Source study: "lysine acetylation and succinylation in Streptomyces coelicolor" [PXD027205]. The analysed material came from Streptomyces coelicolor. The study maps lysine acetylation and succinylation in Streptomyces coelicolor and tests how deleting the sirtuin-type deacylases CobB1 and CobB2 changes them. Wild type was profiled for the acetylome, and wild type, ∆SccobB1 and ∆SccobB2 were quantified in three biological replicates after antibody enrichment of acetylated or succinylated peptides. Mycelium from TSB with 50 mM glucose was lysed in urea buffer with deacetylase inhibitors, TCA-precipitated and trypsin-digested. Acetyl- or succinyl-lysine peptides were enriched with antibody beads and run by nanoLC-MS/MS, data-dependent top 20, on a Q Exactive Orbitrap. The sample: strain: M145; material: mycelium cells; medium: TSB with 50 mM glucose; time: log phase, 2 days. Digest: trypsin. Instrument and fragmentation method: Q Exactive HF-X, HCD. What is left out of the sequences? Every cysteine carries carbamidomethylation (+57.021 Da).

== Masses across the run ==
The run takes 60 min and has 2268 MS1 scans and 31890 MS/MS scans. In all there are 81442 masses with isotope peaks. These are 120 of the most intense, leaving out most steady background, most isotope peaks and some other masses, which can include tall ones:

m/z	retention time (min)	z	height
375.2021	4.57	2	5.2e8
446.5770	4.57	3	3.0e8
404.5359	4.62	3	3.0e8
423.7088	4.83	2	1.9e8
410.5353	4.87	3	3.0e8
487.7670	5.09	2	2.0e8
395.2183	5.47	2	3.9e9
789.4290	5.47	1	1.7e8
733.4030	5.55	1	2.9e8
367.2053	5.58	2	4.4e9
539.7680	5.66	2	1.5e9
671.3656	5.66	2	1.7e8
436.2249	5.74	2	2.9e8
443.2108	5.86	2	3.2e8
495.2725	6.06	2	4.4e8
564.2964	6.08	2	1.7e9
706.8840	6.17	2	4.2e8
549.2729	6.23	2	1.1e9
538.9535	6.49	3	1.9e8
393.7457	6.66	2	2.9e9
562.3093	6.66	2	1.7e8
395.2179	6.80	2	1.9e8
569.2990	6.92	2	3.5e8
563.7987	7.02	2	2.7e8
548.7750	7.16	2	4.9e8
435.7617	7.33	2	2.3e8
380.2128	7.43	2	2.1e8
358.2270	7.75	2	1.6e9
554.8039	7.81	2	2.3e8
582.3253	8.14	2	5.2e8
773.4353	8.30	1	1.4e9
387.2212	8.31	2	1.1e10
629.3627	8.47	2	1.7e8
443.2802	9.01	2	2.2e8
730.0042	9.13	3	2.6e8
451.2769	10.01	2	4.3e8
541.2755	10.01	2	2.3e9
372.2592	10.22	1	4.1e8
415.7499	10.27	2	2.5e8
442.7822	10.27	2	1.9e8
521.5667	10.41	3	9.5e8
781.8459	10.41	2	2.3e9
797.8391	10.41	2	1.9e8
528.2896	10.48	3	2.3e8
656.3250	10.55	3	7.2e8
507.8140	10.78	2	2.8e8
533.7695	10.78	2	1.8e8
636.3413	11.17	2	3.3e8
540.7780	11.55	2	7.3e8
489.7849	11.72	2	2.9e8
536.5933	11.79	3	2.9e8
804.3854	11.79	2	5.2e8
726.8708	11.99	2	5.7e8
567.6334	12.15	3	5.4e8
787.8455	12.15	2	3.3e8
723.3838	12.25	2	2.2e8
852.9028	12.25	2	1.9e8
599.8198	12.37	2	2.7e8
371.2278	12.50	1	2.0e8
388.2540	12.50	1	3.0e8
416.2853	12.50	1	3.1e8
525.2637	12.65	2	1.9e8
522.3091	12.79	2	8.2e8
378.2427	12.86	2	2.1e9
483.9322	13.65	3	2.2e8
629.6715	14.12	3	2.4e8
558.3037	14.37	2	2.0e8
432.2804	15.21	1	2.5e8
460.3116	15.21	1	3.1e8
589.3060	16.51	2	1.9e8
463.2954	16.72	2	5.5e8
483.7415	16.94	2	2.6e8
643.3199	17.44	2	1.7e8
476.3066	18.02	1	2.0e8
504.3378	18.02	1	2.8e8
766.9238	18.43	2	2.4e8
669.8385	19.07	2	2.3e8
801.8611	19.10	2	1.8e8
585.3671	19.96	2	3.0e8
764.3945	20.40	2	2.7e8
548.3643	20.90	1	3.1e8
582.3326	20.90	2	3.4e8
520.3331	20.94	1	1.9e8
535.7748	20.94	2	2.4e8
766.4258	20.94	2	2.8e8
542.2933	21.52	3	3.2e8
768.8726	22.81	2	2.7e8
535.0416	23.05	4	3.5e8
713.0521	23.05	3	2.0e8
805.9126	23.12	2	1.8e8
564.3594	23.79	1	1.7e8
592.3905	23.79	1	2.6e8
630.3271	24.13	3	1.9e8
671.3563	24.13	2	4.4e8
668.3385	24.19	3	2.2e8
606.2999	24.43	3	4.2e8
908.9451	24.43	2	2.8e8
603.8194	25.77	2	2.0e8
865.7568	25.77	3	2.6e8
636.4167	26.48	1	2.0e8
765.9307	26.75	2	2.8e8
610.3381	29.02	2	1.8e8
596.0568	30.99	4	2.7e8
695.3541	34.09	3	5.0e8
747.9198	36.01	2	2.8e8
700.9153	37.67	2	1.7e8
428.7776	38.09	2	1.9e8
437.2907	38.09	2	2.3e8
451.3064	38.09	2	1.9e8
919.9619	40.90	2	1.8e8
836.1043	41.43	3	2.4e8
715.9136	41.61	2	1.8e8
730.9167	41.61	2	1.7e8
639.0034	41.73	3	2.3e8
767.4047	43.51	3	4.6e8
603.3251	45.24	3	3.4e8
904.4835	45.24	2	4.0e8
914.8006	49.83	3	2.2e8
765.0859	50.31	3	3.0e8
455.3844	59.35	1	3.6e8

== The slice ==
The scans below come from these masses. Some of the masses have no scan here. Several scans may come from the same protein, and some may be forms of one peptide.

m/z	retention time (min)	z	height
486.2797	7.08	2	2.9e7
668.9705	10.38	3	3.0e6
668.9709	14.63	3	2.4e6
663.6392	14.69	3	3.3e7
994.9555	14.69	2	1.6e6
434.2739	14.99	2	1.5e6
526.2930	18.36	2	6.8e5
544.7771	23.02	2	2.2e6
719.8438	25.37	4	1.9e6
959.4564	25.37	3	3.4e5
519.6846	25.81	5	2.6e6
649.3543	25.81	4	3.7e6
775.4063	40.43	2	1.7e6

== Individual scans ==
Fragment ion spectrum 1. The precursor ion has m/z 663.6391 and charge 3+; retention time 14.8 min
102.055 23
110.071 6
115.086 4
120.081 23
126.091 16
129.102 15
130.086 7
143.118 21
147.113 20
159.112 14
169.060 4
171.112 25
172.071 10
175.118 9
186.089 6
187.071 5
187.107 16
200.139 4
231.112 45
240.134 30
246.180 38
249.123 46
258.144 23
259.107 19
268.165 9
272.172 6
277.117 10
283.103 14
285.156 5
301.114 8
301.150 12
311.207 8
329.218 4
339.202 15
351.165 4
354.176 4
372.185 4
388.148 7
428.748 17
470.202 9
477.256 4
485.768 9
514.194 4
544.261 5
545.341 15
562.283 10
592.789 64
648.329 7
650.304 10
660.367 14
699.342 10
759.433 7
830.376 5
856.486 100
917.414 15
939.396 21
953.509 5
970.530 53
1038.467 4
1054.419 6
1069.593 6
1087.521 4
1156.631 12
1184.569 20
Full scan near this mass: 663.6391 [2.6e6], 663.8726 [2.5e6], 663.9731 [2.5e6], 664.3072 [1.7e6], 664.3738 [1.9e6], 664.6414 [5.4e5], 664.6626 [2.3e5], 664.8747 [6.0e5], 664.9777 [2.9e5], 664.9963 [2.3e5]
Suggested sequence: EFEGNLDPK[Acetyl]SMHGSGDVK (confident)
Source protein: Multifunctional 2-oxoglutarate metabolism enzyme (SCO5281, Q9FBR4)
What each peak is: 102.055 -> a1, 110.071 -> imm H, 120.081 -> imm F, 126.091 -> imm K(ac)-NH3, 129.102 -> y1-H2O, 130.086 -> y1-NH3, 143.118 -> imm K(ac), 147.113 -> y1, 246.180 -> y2, 249.123 -> a2, 259.107 -> b2-H2O, 277.117 -> b2, 283.103 -> internal-EGN-H2O, 285.156 -> internal-GNL, 301.114 -> internal-EGN, 388.148 -> b3-H2O, 544.261 -> y10^2, 562.283 -> y6, 592.789 -> y11^2, 650.304 -> y12^2, 699.342 -> y7, 830.376 -> y8, 917.414 -> y9, 1087.521 -> y10, 1184.569 -> y11

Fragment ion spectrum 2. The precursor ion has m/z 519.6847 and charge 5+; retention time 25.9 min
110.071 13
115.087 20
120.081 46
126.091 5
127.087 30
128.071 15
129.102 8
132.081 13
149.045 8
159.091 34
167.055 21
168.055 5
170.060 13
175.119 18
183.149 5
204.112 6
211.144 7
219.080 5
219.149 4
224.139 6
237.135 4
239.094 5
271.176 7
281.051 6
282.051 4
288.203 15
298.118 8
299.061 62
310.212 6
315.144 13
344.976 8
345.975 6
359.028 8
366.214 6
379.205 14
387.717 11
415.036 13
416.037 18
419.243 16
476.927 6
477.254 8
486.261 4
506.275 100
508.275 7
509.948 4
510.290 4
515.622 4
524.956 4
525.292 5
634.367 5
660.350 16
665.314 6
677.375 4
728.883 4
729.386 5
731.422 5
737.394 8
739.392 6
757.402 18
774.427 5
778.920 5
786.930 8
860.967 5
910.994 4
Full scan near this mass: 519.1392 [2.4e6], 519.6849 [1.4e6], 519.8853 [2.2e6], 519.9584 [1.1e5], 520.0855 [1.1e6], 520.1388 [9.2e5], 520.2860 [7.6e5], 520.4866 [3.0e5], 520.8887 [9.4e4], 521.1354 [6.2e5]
Suggested sequence: WQVHNPHHK[Acetyl]PLVVFTPKSMLR with an M+1 precursor (likely); else WQVHNPHHKPLVVFTPK[Acetyl]SMLR with an M+1 precursor (unlikely)
Localization is not certain.
Source protein: Multifunctional 2-oxoglutarate metabolism enzyme (SCO5281, Q9FBR4)
What each peak is (first sequence): 110.071 -> imm H, 120.081 -> imm F, 126.091 -> imm K(ac)-NH3, 159.091 -> imm W, 175.119 -> y1, 271.176 -> y2-NH3, 288.203 -> y2, 298.118 -> b2-NH3, 310.212 -> internal-PLV, 315.144 -> b2, 366.214 -> y6^2, 419.243 -> y3, 506.275 -> y4, 634.367 -> y5, 665.314 -> b5, 731.422 -> y6

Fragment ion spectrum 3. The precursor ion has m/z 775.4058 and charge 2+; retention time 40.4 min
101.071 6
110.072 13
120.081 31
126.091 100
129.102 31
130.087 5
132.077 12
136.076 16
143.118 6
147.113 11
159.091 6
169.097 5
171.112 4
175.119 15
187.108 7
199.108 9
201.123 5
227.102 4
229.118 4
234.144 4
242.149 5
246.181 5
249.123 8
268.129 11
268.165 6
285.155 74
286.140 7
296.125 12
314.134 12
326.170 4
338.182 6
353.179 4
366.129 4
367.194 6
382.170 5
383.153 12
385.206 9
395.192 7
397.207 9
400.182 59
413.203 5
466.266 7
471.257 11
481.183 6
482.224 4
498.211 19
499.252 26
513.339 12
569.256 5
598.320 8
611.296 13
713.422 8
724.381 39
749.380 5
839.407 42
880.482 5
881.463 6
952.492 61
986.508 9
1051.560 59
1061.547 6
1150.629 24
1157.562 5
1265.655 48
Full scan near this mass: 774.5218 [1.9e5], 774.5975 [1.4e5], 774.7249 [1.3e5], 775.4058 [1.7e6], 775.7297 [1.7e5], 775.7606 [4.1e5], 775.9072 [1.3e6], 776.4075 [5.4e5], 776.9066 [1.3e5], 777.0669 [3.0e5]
Suggested sequence: NK[Acetyl]DVVIDLICYR (confident)
Source protein: Multifunctional 2-oxoglutarate metabolism enzyme (SCO5281, Q9FBR4)
What each peak is: 126.091 -> imm K(ac)-NH3, 136.076 -> imm Y, 143.118 -> imm K(ac), 175.119 -> y1, 201.123 -> internal-ID-CO, 229.118 -> internal-ID, 268.129 -> b2-NH3, 285.155 -> b2, 286.140 -> internal-K[Acetyl]D, 338.182 -> y2, 382.170 -> b3-H2O, 383.153 -> b3-NH3, 385.206 -> internal-K[Acetyl]DV, 400.182 -> b3, 471.257 -> a4, 481.183 -> y3-NH3, 482.224 -> b4-NH3, 498.211 -> y3, 499.252 -> b4, 598.320 -> b5, 611.296 -> y4, 724.381 -> y5, 839.407 -> y6, 952.492 -> y7, 1051.560 -> y8, 1150.629 -> y9, 1265.655 -> y10

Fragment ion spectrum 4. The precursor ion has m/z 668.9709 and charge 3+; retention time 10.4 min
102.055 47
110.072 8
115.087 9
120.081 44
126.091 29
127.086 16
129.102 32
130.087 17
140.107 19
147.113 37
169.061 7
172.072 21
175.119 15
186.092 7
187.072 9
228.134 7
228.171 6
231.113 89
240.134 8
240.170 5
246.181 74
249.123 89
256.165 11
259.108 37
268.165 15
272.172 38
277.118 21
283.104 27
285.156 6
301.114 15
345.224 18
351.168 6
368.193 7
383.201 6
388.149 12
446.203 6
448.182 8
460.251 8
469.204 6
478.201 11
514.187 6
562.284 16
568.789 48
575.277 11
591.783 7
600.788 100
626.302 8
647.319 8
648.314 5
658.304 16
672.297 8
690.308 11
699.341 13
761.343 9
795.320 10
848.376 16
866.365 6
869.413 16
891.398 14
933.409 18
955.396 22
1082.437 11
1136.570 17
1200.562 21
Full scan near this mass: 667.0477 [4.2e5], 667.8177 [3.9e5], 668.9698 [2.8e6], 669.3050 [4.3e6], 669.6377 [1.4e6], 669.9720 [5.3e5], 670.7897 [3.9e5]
Against scan 1, the neutral mass is about 16.00 Da heavier. The peaks in common include that scan's b2, y1, y2, y6 and y7. Moved by the same mass, divided by the ion's charge: that scan's y9 to 933.409, y11 to 1200.562, y11^2 to 600.788, y12^2 to 658.304.
Suggested sequence: EFEGNLDPK[Acetyl]SM[Oxidation]HGSGDVK (probable)
Source protein: Multifunctional 2-oxoglutarate metabolism enzyme (SCO5281, Q9FBR4)
What each peak is: 102.055 -> a1, 110.072 -> imm H, 120.081 -> imm F, 126.091 -> imm K(ac)-NH3, 129.102 -> y1-H2O, 130.087 -> y1-NH3, 147.113 -> y1, 169.061 -> internal-EG-H2O, 172.072 -> internal-GN, 187.072 -> internal-EG, 228.134 -> internal-NL, 228.171 -> y2-H2O, 240.170 -> internal-PK[Acetyl]-CO, 246.181 -> y2, 249.123 -> a2, 259.108 -> b2-H2O, 268.165 -> internal-PK[Acetyl], 277.118 -> b2, 283.104 -> internal-EGN-H2O, 285.156 -> internal-GNL, 301.114 -> internal-EGN, 388.149 -> b3-H2O, 448.182 -> internal-FEGN, 562.284 -> y6, 568.789 -> y11-CH4SO^2, 591.783 -> y11-H2O^2, 600.788 -> y11^2, 626.302 -> y12-CH4SO^2, 658.304 -> y12^2, 672.297 -> b6-H2O, 690.308 -> b6, 699.341 -> y7, 869.413 -> y9-CH4SO, 933.409 -> y9, 1136.570 -> y11-CH4SO, 1200.562 -> y11

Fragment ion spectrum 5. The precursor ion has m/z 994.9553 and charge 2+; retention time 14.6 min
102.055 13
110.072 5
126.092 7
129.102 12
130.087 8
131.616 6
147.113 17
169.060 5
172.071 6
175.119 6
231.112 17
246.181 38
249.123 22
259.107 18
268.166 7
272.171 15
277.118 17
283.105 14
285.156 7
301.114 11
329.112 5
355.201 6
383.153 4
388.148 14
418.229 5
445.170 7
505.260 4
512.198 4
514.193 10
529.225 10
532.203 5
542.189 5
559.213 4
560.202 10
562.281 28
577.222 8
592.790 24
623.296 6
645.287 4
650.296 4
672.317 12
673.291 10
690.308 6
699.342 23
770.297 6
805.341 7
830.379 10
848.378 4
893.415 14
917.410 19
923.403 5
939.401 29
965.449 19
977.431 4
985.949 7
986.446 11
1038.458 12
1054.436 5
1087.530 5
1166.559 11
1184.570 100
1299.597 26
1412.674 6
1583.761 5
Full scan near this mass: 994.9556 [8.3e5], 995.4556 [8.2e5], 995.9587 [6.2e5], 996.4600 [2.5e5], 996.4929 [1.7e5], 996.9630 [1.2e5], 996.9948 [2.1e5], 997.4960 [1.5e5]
Same neutral mass as scan 1, at another charge and at about the same time. Recurring here: scan 1's y6, y7, y8, y9, y10, y11, y11^2 and y12^2.
Suggested sequence: EFEGNLDPK[Acetyl]SMHGSGDVK (confident)
Source protein: Multifunctional 2-oxoglutarate metabolism enzyme (SCO5281, Q9FBR4)
What each peak is: 102.055 -> a1, 110.072 -> imm H, 126.092 -> imm K(ac)-NH3, 129.102 -> y1-H2O, 130.087 -> y1-NH3, 147.113 -> y1, 172.071 -> internal-GN, 246.181 -> y2, 249.123 -> a2, 259.107 -> b2-H2O, 268.166 -> internal-PK[Acetyl], 277.118 -> b2, 283.105 -> internal-EGN-H2O, 285.156 -> internal-GNL, 301.114 -> internal-EGN, 388.148 -> b3-H2O, 418.229 -> y4, 445.170 -> b4-H2O, 505.260 -> y5, 559.213 -> b5-H2O, 560.202 -> b5-NH3, 562.281 -> y6, 577.222 -> b5, 592.790 -> y11^2, 623.296 -> internal-PK[Acetyl]SMH, 650.296 -> y12^2, 690.308 -> b6, 699.342 -> y7, 805.341 -> b7, 830.379 -> y8, 848.378 -> y16-NH3^2, 917.410 -> y9, 985.949 -> precursor-H2O^2, 986.446 -> precursor-NH3^2, 1087.530 -> y10, 1166.559 -> y11-H2O, 1184.570 -> y11, 1299.597 -> y12, 1412.674 -> y13, 1583.761 -> y15

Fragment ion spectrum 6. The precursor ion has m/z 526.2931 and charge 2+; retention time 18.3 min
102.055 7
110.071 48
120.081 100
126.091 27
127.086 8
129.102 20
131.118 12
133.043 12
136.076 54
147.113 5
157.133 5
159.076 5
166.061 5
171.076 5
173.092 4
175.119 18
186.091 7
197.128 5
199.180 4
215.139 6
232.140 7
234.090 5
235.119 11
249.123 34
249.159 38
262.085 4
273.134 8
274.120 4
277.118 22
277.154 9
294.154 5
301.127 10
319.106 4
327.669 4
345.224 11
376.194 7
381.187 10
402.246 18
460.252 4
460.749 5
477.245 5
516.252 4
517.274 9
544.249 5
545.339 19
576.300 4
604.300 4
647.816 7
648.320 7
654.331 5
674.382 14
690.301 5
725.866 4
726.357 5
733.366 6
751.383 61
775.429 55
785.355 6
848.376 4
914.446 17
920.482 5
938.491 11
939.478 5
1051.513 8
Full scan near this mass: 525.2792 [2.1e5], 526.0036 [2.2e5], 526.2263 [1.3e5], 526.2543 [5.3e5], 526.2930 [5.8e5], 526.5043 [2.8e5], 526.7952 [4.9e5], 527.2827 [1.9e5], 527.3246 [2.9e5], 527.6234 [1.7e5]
Suggested sequence: LYTESLIGR (confident)
Source protein: Multifunctional 2-oxoglutarate metabolism enzyme (SCO5281, Q9FBR4)
What each peak is: 102.055 -> imm E, 136.076 -> imm Y, 175.119 -> y1, 232.140 -> y2, 249.159 -> a2, 277.154 -> b2, 345.224 -> y3, 460.749 -> y8-H2O^2, 545.339 -> y5, 674.382 -> y6, 775.429 -> y7, 920.482 -> y8-H2O, 938.491 -> y8

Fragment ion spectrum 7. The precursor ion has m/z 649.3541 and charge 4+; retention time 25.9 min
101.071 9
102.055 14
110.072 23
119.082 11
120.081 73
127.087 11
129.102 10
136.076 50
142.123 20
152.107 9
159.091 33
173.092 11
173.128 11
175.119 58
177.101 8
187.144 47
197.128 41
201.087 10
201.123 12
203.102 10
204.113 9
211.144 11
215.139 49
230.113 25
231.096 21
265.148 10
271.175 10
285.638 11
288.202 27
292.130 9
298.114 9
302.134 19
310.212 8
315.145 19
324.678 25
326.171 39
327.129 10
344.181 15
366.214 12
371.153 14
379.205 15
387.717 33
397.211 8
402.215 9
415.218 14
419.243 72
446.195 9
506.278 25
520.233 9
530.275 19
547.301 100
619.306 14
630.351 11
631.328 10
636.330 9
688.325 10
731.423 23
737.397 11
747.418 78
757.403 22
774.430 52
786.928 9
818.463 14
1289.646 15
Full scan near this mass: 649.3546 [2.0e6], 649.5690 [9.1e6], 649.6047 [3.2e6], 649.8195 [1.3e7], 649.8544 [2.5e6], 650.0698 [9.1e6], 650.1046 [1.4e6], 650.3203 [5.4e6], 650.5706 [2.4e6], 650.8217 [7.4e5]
Suggested sequence: WQVHNPHHKPLVVFTPK[Carbamyl]SMLR (possible)
Source protein: Multifunctional 2-oxoglutarate metabolism enzyme (SCO5281, Q9FBR4), if the peptide is right
What each peak is: 101.071 -> imm Q, 110.072 -> imm H, 120.081 -> imm F, 159.091 -> imm W, 175.119 -> y1, 271.175 -> y2-NH3, 288.202 -> y2, 298.114 -> b2-NH3, 310.212 -> internal-PLV, 315.145 -> b2, 379.205 -> y6-NH3^2, 387.717 -> y6^2, 402.215 -> y3-NH3, 419.243 -> y3, 506.278 -> y4, 737.397 -> b12^2, 757.403 -> y6-NH3, 774.430 -> y6, 786.928 -> b13^2

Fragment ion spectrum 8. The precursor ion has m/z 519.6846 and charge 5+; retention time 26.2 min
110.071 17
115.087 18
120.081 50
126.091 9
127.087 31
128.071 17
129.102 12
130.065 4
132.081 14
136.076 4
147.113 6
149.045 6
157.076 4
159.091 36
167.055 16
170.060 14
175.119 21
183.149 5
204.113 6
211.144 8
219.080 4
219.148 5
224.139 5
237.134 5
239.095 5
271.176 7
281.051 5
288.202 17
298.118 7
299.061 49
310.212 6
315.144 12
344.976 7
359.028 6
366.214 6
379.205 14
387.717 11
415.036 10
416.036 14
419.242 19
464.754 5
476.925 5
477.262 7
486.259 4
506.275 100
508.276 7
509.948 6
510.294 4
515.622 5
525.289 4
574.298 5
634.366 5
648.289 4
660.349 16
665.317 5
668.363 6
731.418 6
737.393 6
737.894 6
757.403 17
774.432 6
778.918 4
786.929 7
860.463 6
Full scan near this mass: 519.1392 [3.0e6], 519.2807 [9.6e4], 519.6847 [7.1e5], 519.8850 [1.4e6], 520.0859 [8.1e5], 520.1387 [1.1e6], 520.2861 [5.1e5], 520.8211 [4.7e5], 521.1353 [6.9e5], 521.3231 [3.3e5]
Suggested sequence: WQVHNPHHK[Acetyl]PLVVFTPKSMLR with an M+1 precursor (possible); else WQVHNPHHKPLVVFTPK[Acetyl]SMLR with an M+1 precursor (unlikely)
Localization is not certain.
Source protein: Multifunctional 2-oxoglutarate metabolism enzyme (SCO5281, Q9FBR4)
What each peak is (first sequence): 110.071 -> imm H, 120.081 -> imm F, 126.091 -> imm K(ac)-NH3, 159.091 -> imm W, 175.119 -> y1, 183.149 -> internal-PL-CO, 211.144 -> internal-PL, 219.080 -> internal-SM, 237.134 -> internal-VH, 271.176 -> y2-NH3, 288.202 -> y2, 298.118 -> b2-NH3, 310.212 -> internal-PLV, 315.144 -> b2, 366.214 -> y6^2, 419.242 -> y3, 506.275 -> y4, 634.366 -> y5, 648.289 -> b5-NH3, 665.317 -> b5, 731.418 -> y6

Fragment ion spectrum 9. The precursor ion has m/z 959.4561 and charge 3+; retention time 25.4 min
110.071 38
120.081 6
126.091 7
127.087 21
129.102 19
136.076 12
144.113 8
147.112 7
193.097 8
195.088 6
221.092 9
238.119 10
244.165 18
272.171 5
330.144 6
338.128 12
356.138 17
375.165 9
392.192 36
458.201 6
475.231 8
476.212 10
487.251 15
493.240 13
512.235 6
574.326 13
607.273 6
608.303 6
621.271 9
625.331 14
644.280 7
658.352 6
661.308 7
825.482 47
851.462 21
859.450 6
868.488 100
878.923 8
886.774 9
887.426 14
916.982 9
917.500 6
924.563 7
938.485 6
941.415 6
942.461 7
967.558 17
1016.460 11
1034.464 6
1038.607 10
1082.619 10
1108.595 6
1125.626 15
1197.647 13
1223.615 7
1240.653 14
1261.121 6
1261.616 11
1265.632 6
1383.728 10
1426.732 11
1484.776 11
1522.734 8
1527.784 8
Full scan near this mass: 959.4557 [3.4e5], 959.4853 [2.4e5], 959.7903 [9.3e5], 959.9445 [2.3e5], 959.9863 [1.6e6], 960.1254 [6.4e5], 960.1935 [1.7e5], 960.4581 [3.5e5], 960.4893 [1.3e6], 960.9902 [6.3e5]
Suggested sequence: SMHGSGDVK[Acetyl]YHLGAEGTFTGLDGEQIK (probable)
Source protein: Multifunctional 2-oxoglutarate metabolism enzyme (SCO5281, Q9FBR4)
What each peak is: 110.071 -> imm H, 120.081 -> imm F, 126.091 -> imm K(ac)-NH3, 129.102 -> y1-H2O, 136.076 -> imm Y, 147.112 -> y1, 338.128 -> b3-H2O, 356.138 -> b3, 621.271 -> b11^2, 859.450 -> y8, 941.415 -> b9, 1261.121 -> y24^2, 1261.616 -> y24^2 M+1, 1265.632 -> y12, 1522.734 -> y15

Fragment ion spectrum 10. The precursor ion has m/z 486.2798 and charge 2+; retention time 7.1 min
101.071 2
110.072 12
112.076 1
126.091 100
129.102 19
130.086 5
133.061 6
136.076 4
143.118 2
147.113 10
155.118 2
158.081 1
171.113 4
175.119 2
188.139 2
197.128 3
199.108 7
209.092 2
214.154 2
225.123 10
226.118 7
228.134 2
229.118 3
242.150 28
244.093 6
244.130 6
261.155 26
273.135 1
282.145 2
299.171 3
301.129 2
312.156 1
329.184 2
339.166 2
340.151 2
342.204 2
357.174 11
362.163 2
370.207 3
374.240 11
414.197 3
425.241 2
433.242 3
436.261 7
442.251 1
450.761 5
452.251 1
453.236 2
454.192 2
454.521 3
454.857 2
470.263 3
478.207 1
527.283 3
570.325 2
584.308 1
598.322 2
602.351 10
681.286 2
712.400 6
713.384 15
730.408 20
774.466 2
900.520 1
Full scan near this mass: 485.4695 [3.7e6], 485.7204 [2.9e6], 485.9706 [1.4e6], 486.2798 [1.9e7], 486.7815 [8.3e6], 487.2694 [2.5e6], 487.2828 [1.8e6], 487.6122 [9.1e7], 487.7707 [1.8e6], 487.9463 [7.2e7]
Suggested sequence: AK[Acetyl]QDIINK (confident)
Source protein: Multifunctional 2-oxoglutarate metabolism enzyme (SCO5281, Q9FBR4)
What each peak is: 101.071 -> imm Q, 126.091 -> imm K(ac)-NH3, 129.102 -> y1-H2O, 130.086 -> y1-NH3, 143.118 -> imm K(ac), 147.113 -> y1, 214.154 -> a2, 225.123 -> b2-NH3, 242.150 -> b2, 244.130 -> y2-NH3, 261.155 -> y2, 342.204 -> internal-DII, 357.174 -> internal-QDI, 370.207 -> b3, 374.240 -> y3, 414.197 -> internal-K[Acetyl]QD, 442.251 -> y7-NH3^2, 450.761 -> y7^2, 470.263 -> internal-QDII, 527.283 -> internal-K[Acetyl]QDI, 570.325 -> a5, 598.322 -> b5, 602.351 -> y5, 712.400 -> y6-H2O, 713.384 -> y6-NH3, 730.408 -> y6, 900.520 -> y7

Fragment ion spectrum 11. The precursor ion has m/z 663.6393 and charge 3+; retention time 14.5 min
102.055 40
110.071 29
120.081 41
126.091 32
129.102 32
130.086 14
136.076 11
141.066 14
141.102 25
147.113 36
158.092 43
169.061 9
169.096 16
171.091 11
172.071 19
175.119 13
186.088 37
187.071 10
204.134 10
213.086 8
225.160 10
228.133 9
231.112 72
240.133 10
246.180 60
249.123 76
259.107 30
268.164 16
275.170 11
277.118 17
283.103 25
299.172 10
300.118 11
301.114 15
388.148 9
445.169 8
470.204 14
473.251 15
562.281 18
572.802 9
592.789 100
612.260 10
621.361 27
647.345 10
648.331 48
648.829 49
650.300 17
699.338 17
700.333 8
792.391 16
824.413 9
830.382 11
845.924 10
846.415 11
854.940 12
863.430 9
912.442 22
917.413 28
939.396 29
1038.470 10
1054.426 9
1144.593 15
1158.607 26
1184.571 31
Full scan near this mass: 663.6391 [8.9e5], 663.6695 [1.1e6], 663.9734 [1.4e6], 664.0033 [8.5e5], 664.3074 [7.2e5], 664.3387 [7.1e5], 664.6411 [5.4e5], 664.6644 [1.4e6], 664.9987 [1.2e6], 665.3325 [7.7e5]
The same neutral mass as scan 5, at another charge and at about the same time. Shared peaks include that scan's y2, y6, y7, y8, y9, y11, y11^2 and y12^2.
Suggested sequence: EFEGNLDPK[Acetyl]SMHGSGDVK (confident)
Source protein: Multifunctional 2-oxoglutarate metabolism enzyme (SCO5281, Q9FBR4)
What each peak is: 102.055 -> a1, 110.071 -> imm H, 120.081 -> imm F, 126.091 -> imm K(ac)-NH3, 129.102 -> y1-H2O, 130.086 -> y1-NH3, 147.113 -> y1, 169.061 -> internal-EG-H2O, 172.071 -> internal-GN, 187.071 -> internal-EG, 213.086 -> internal-DP, 228.133 -> internal-NL, 246.180 -> y2, 249.123 -> a2, 259.107 -> b2-H2O, 268.164 -> internal-PK[Acetyl], 277.118 -> b2, 283.103 -> internal-EGN-H2O, 301.114 -> internal-EGN, 388.148 -> b3-H2O, 445.169 -> b4-H2O, 562.281 -> y6, 592.789 -> y11^2, 650.300 -> y12^2, 699.338 -> y7, 830.382 -> y8, 917.413 -> y9, 1184.571 -> y11

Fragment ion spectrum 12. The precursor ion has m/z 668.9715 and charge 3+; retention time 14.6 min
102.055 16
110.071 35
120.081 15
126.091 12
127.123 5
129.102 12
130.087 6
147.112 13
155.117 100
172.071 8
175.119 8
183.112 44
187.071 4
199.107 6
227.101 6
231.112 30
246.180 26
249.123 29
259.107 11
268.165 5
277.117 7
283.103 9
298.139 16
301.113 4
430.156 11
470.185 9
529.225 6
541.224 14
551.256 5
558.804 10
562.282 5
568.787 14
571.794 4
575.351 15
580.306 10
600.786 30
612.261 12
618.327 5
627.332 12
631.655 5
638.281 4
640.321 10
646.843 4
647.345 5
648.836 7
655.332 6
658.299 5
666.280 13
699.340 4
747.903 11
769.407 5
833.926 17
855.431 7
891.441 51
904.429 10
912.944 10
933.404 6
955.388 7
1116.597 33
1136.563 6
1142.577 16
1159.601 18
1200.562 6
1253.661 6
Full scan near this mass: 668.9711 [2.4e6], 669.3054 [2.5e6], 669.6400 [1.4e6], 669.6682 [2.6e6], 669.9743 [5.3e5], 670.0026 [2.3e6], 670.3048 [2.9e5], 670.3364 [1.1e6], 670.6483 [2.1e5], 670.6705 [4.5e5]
The same precursor as scan 4, but 4 min later. Recurring here: scan 4's y1, y2, y6, y7, y9, y11, y11^2 and y12^2.
Suggested sequence: EFEGNLDPK[Acetyl]SM[Oxidation]HGSGDVK (probable)
Source protein: Multifunctional 2-oxoglutarate metabolism enzyme (SCO5281, Q9FBR4)
What each peak is: 102.055 -> a1, 110.071 -> imm H, 120.081 -> imm F, 126.091 -> imm K(ac)-NH3, 129.102 -> y1-H2O, 130.087 -> y1-NH3, 147.112 -> y1, 246.180 -> y2, 249.123 -> a2, 259.107 -> b2-H2O, 277.117 -> b2, 283.103 -> internal-EGN-H2O, 301.113 -> internal-EGN, 562.282 -> y6, 568.787 -> y11-CH4SO^2, 600.786 -> y11^2, 658.299 -> y12^2, 699.340 -> y7, 933.404 -> y9, 1136.563 -> y11-CH4SO, 1200.562 -> y11

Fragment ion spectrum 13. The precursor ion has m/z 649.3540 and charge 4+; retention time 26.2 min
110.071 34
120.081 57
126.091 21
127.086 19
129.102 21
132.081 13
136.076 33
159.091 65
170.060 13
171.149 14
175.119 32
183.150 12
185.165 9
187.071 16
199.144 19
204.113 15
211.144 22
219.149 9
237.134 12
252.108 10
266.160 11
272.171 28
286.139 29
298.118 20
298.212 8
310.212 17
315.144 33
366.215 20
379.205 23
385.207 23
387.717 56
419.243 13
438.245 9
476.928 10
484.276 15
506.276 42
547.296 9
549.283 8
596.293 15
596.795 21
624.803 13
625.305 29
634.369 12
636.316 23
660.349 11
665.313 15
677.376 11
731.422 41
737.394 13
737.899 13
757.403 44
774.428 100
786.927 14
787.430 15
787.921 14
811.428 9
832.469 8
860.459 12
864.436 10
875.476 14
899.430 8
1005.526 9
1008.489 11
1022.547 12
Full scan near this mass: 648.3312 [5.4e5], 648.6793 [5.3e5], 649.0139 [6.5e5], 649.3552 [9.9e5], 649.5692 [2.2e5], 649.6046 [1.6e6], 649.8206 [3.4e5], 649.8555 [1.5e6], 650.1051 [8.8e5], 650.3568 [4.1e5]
Suggested sequence: WQVHNPHHKPLVVFTPK[Carbamyl]SMLR (probable)
Source protein: Multifunctional 2-oxoglutarate metabolism enzyme (SCO5281, Q9FBR4)
What each peak is: 110.071 -> imm H, 120.081 -> imm F, 159.091 -> imm W, 171.149 -> internal-VV-CO, 175.119 -> y1, 183.150 -> internal-PL-CO, 199.144 -> internal-VV, 211.144 -> internal-PL, 237.134 -> internal-VH, 252.108 -> internal-HN, 266.160 -> internal-HK, 298.118 -> b2-NH3, 310.212 -> internal-PLV, 315.144 -> b2, 379.205 -> y6-NH3^2, 387.717 -> y6^2, 419.243 -> y3, 438.245 -> y7^2, 506.276 -> y4, 660.349 -> y5-NH3, 665.313 -> b5, 677.376 -> y5, 737.394 -> b12^2, 737.899 -> b12^2 M+1, 757.403 -> y6-NH3, 774.428 -> y6, 786.927 -> b13^2, 787.430 -> b13^2 M+1, 860.459 -> b14^2, 875.476 -> y7, 899.430 -> b7, 1005.526 -> y8-NH3, 1022.547 -> y8

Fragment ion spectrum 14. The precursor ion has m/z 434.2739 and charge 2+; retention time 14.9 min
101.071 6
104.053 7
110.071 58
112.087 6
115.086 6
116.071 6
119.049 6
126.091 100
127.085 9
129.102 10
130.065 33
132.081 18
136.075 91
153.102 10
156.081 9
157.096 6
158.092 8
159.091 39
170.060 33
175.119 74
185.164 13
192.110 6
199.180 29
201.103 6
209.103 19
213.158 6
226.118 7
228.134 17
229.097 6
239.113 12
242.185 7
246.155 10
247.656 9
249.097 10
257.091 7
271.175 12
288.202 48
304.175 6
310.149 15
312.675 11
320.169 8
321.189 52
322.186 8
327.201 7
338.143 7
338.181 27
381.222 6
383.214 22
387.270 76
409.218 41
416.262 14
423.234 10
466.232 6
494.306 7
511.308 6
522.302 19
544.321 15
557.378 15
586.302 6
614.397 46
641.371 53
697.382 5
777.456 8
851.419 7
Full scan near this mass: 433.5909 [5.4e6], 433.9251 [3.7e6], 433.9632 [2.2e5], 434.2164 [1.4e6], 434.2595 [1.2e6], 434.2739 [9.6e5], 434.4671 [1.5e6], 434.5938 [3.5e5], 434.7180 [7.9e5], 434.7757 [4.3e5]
Suggested sequence: LLPQLQR (likely)
Source protein: Multifunctional 2-oxoglutarate metabolism enzyme (SCO5281, Q9FBR4), if the peptide is right
What each peak is: 101.071 -> imm Q, 112.087 -> imm R-NH3, 158.092 -> y1-NH3, 175.119 -> y1, 199.180 -> a2, 312.675 -> y5-NH3^2, 321.189 -> y5^2, 416.262 -> y3, 544.321 -> y4, 641.371 -> y5

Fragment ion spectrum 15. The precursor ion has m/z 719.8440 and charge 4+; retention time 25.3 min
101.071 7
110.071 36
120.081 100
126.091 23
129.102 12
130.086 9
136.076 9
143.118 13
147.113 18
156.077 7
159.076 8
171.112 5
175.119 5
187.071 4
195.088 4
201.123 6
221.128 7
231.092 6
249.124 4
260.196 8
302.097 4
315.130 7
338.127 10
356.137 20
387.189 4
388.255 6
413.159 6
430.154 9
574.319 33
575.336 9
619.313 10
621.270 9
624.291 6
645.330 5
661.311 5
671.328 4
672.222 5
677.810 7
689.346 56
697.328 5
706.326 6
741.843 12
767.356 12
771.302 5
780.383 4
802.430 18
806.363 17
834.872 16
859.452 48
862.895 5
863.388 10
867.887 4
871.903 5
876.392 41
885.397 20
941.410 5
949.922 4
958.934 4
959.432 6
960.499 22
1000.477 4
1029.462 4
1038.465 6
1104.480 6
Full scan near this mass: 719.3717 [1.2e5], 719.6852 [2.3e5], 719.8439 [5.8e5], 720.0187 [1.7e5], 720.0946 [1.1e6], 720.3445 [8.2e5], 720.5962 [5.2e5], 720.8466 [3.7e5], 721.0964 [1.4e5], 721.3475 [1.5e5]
The same neutral mass as scan 9, at another charge and at about the same time. Recurring here: that scan's b3, b9, b11^2, y1 and y8.
Suggested sequence: SMHGSGDVK[Acetyl]YHLGAEGTFTGLDGEQIK (confident)
Source protein: Multifunctional 2-oxoglutarate metabolism enzyme (SCO5281, Q9FBR4)
What each peak is: 101.071 -> imm Q, 110.071 -> imm H, 120.081 -> imm F, 126.091 -> imm K(ac)-NH3, 129.102 -> y1-H2O, 130.086 -> y1-NH3, 136.076 -> imm Y, 143.118 -> imm K(ac), 147.113 -> y1, 159.076 -> internal-GT, 171.112 -> internal-LG, 187.071 -> internal-EG, 195.088 -> internal-HG, 221.128 -> internal-TF-CO, 249.124 -> internal-TF, 260.196 -> y2, 302.097 -> internal-DGE, 315.130 -> internal-GEQ, 338.127 -> b3-H2O, 356.137 -> b3, 387.189 -> internal-TGLD, 388.255 -> y3, 413.159 -> b4, 430.154 -> internal-DGEQ, 574.319 -> y5, 621.270 -> b11^2, 671.328 -> y6-H2O, 677.810 -> b12^2, 689.346 -> y6, 706.326 -> b13^2, 741.843 -> b14^2, 771.302 -> b8, 802.430 -> y7, 806.363 -> b15^2, 834.872 -> b16^2, 859.452 -> y8, 876.392 -> b17-H2O^2, 885.397 -> b17^2, 941.410 -> b9, 949.922 -> b18-H2O^2, 958.934 -> b18^2, 959.432 -> b18^2 M+1, 960.499 -> y9, 1029.462 -> b20-NH3^2, 1104.480 -> b10

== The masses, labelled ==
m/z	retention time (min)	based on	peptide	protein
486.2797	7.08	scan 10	AK[Acetyl]QDIINK	Multifunctional 2-oxoglutarate metabolism enzyme (Q9FBR4)
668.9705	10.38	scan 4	EFEGNLDPK[Acetyl]SM[Oxidation]HGSGDVK	Multifunctional 2-oxoglutarate metabolism enzyme (Q9FBR4)
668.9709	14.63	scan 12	EFEGNLDPK[Acetyl]SM[Oxidation]HGSGDVK	Multifunctional 2-oxoglutarate metabolism enzyme (Q9FBR4)
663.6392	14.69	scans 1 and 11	EFEGNLDPK[Acetyl]SMHGSGDVK	Multifunctional 2-oxoglutarate metabolism enzyme (Q9FBR4)
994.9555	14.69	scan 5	EFEGNLDPK[Acetyl]SMHGSGDVK	Multifunctional 2-oxoglutarate metabolism enzyme (Q9FBR4)
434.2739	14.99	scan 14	LLPQLQR (uncertain)	Multifunctional 2-oxoglutarate metabolism enzyme (Q9FBR4), if the peptide is right
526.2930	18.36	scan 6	LYTESLIGR	Multifunctional 2-oxoglutarate metabolism enzyme (Q9FBR4)
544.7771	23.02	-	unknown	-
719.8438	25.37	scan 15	SMHGSGDVK[Acetyl]YHLGAEGTFTGLDGEQIK	Multifunctional 2-oxoglutarate metabolism enzyme (Q9FBR4)
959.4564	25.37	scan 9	SMHGSGDVK[Acetyl]YHLGAEGTFTGLDGEQIK	Multifunctional 2-oxoglutarate metabolism enzyme (Q9FBR4)
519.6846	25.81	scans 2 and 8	WQVHNPHHK[Acetyl]PLVVFTPKSMLR with an M+1 precursor (site uncertain)	Multifunctional 2-oxoglutarate metabolism enzyme (Q9FBR4)
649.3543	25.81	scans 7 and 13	WQVHNPHHKPLVVFTPK[Carbamyl]SMLR	Multifunctional 2-oxoglutarate metabolism enzyme (Q9FBR4)
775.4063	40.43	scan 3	NK[Acetyl]DVVIDLICYR	Multifunctional 2-oxoglutarate metabolism enzyme (Q9FBR4)

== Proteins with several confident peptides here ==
- Scans 1, 2, 3, 4, 5, 6, 8, 9, 10, 11, 12, 13 and 15: 6 peptides of Multifunctional 2-oxoglutarate metabolism enzyme (SCO5281, Q9FBR4). These scans cover residues 614-649, 672-679, 781-792, 822-830 and 1096-1116 of its 1272 residues. Scans 7 and 14 may belong here too.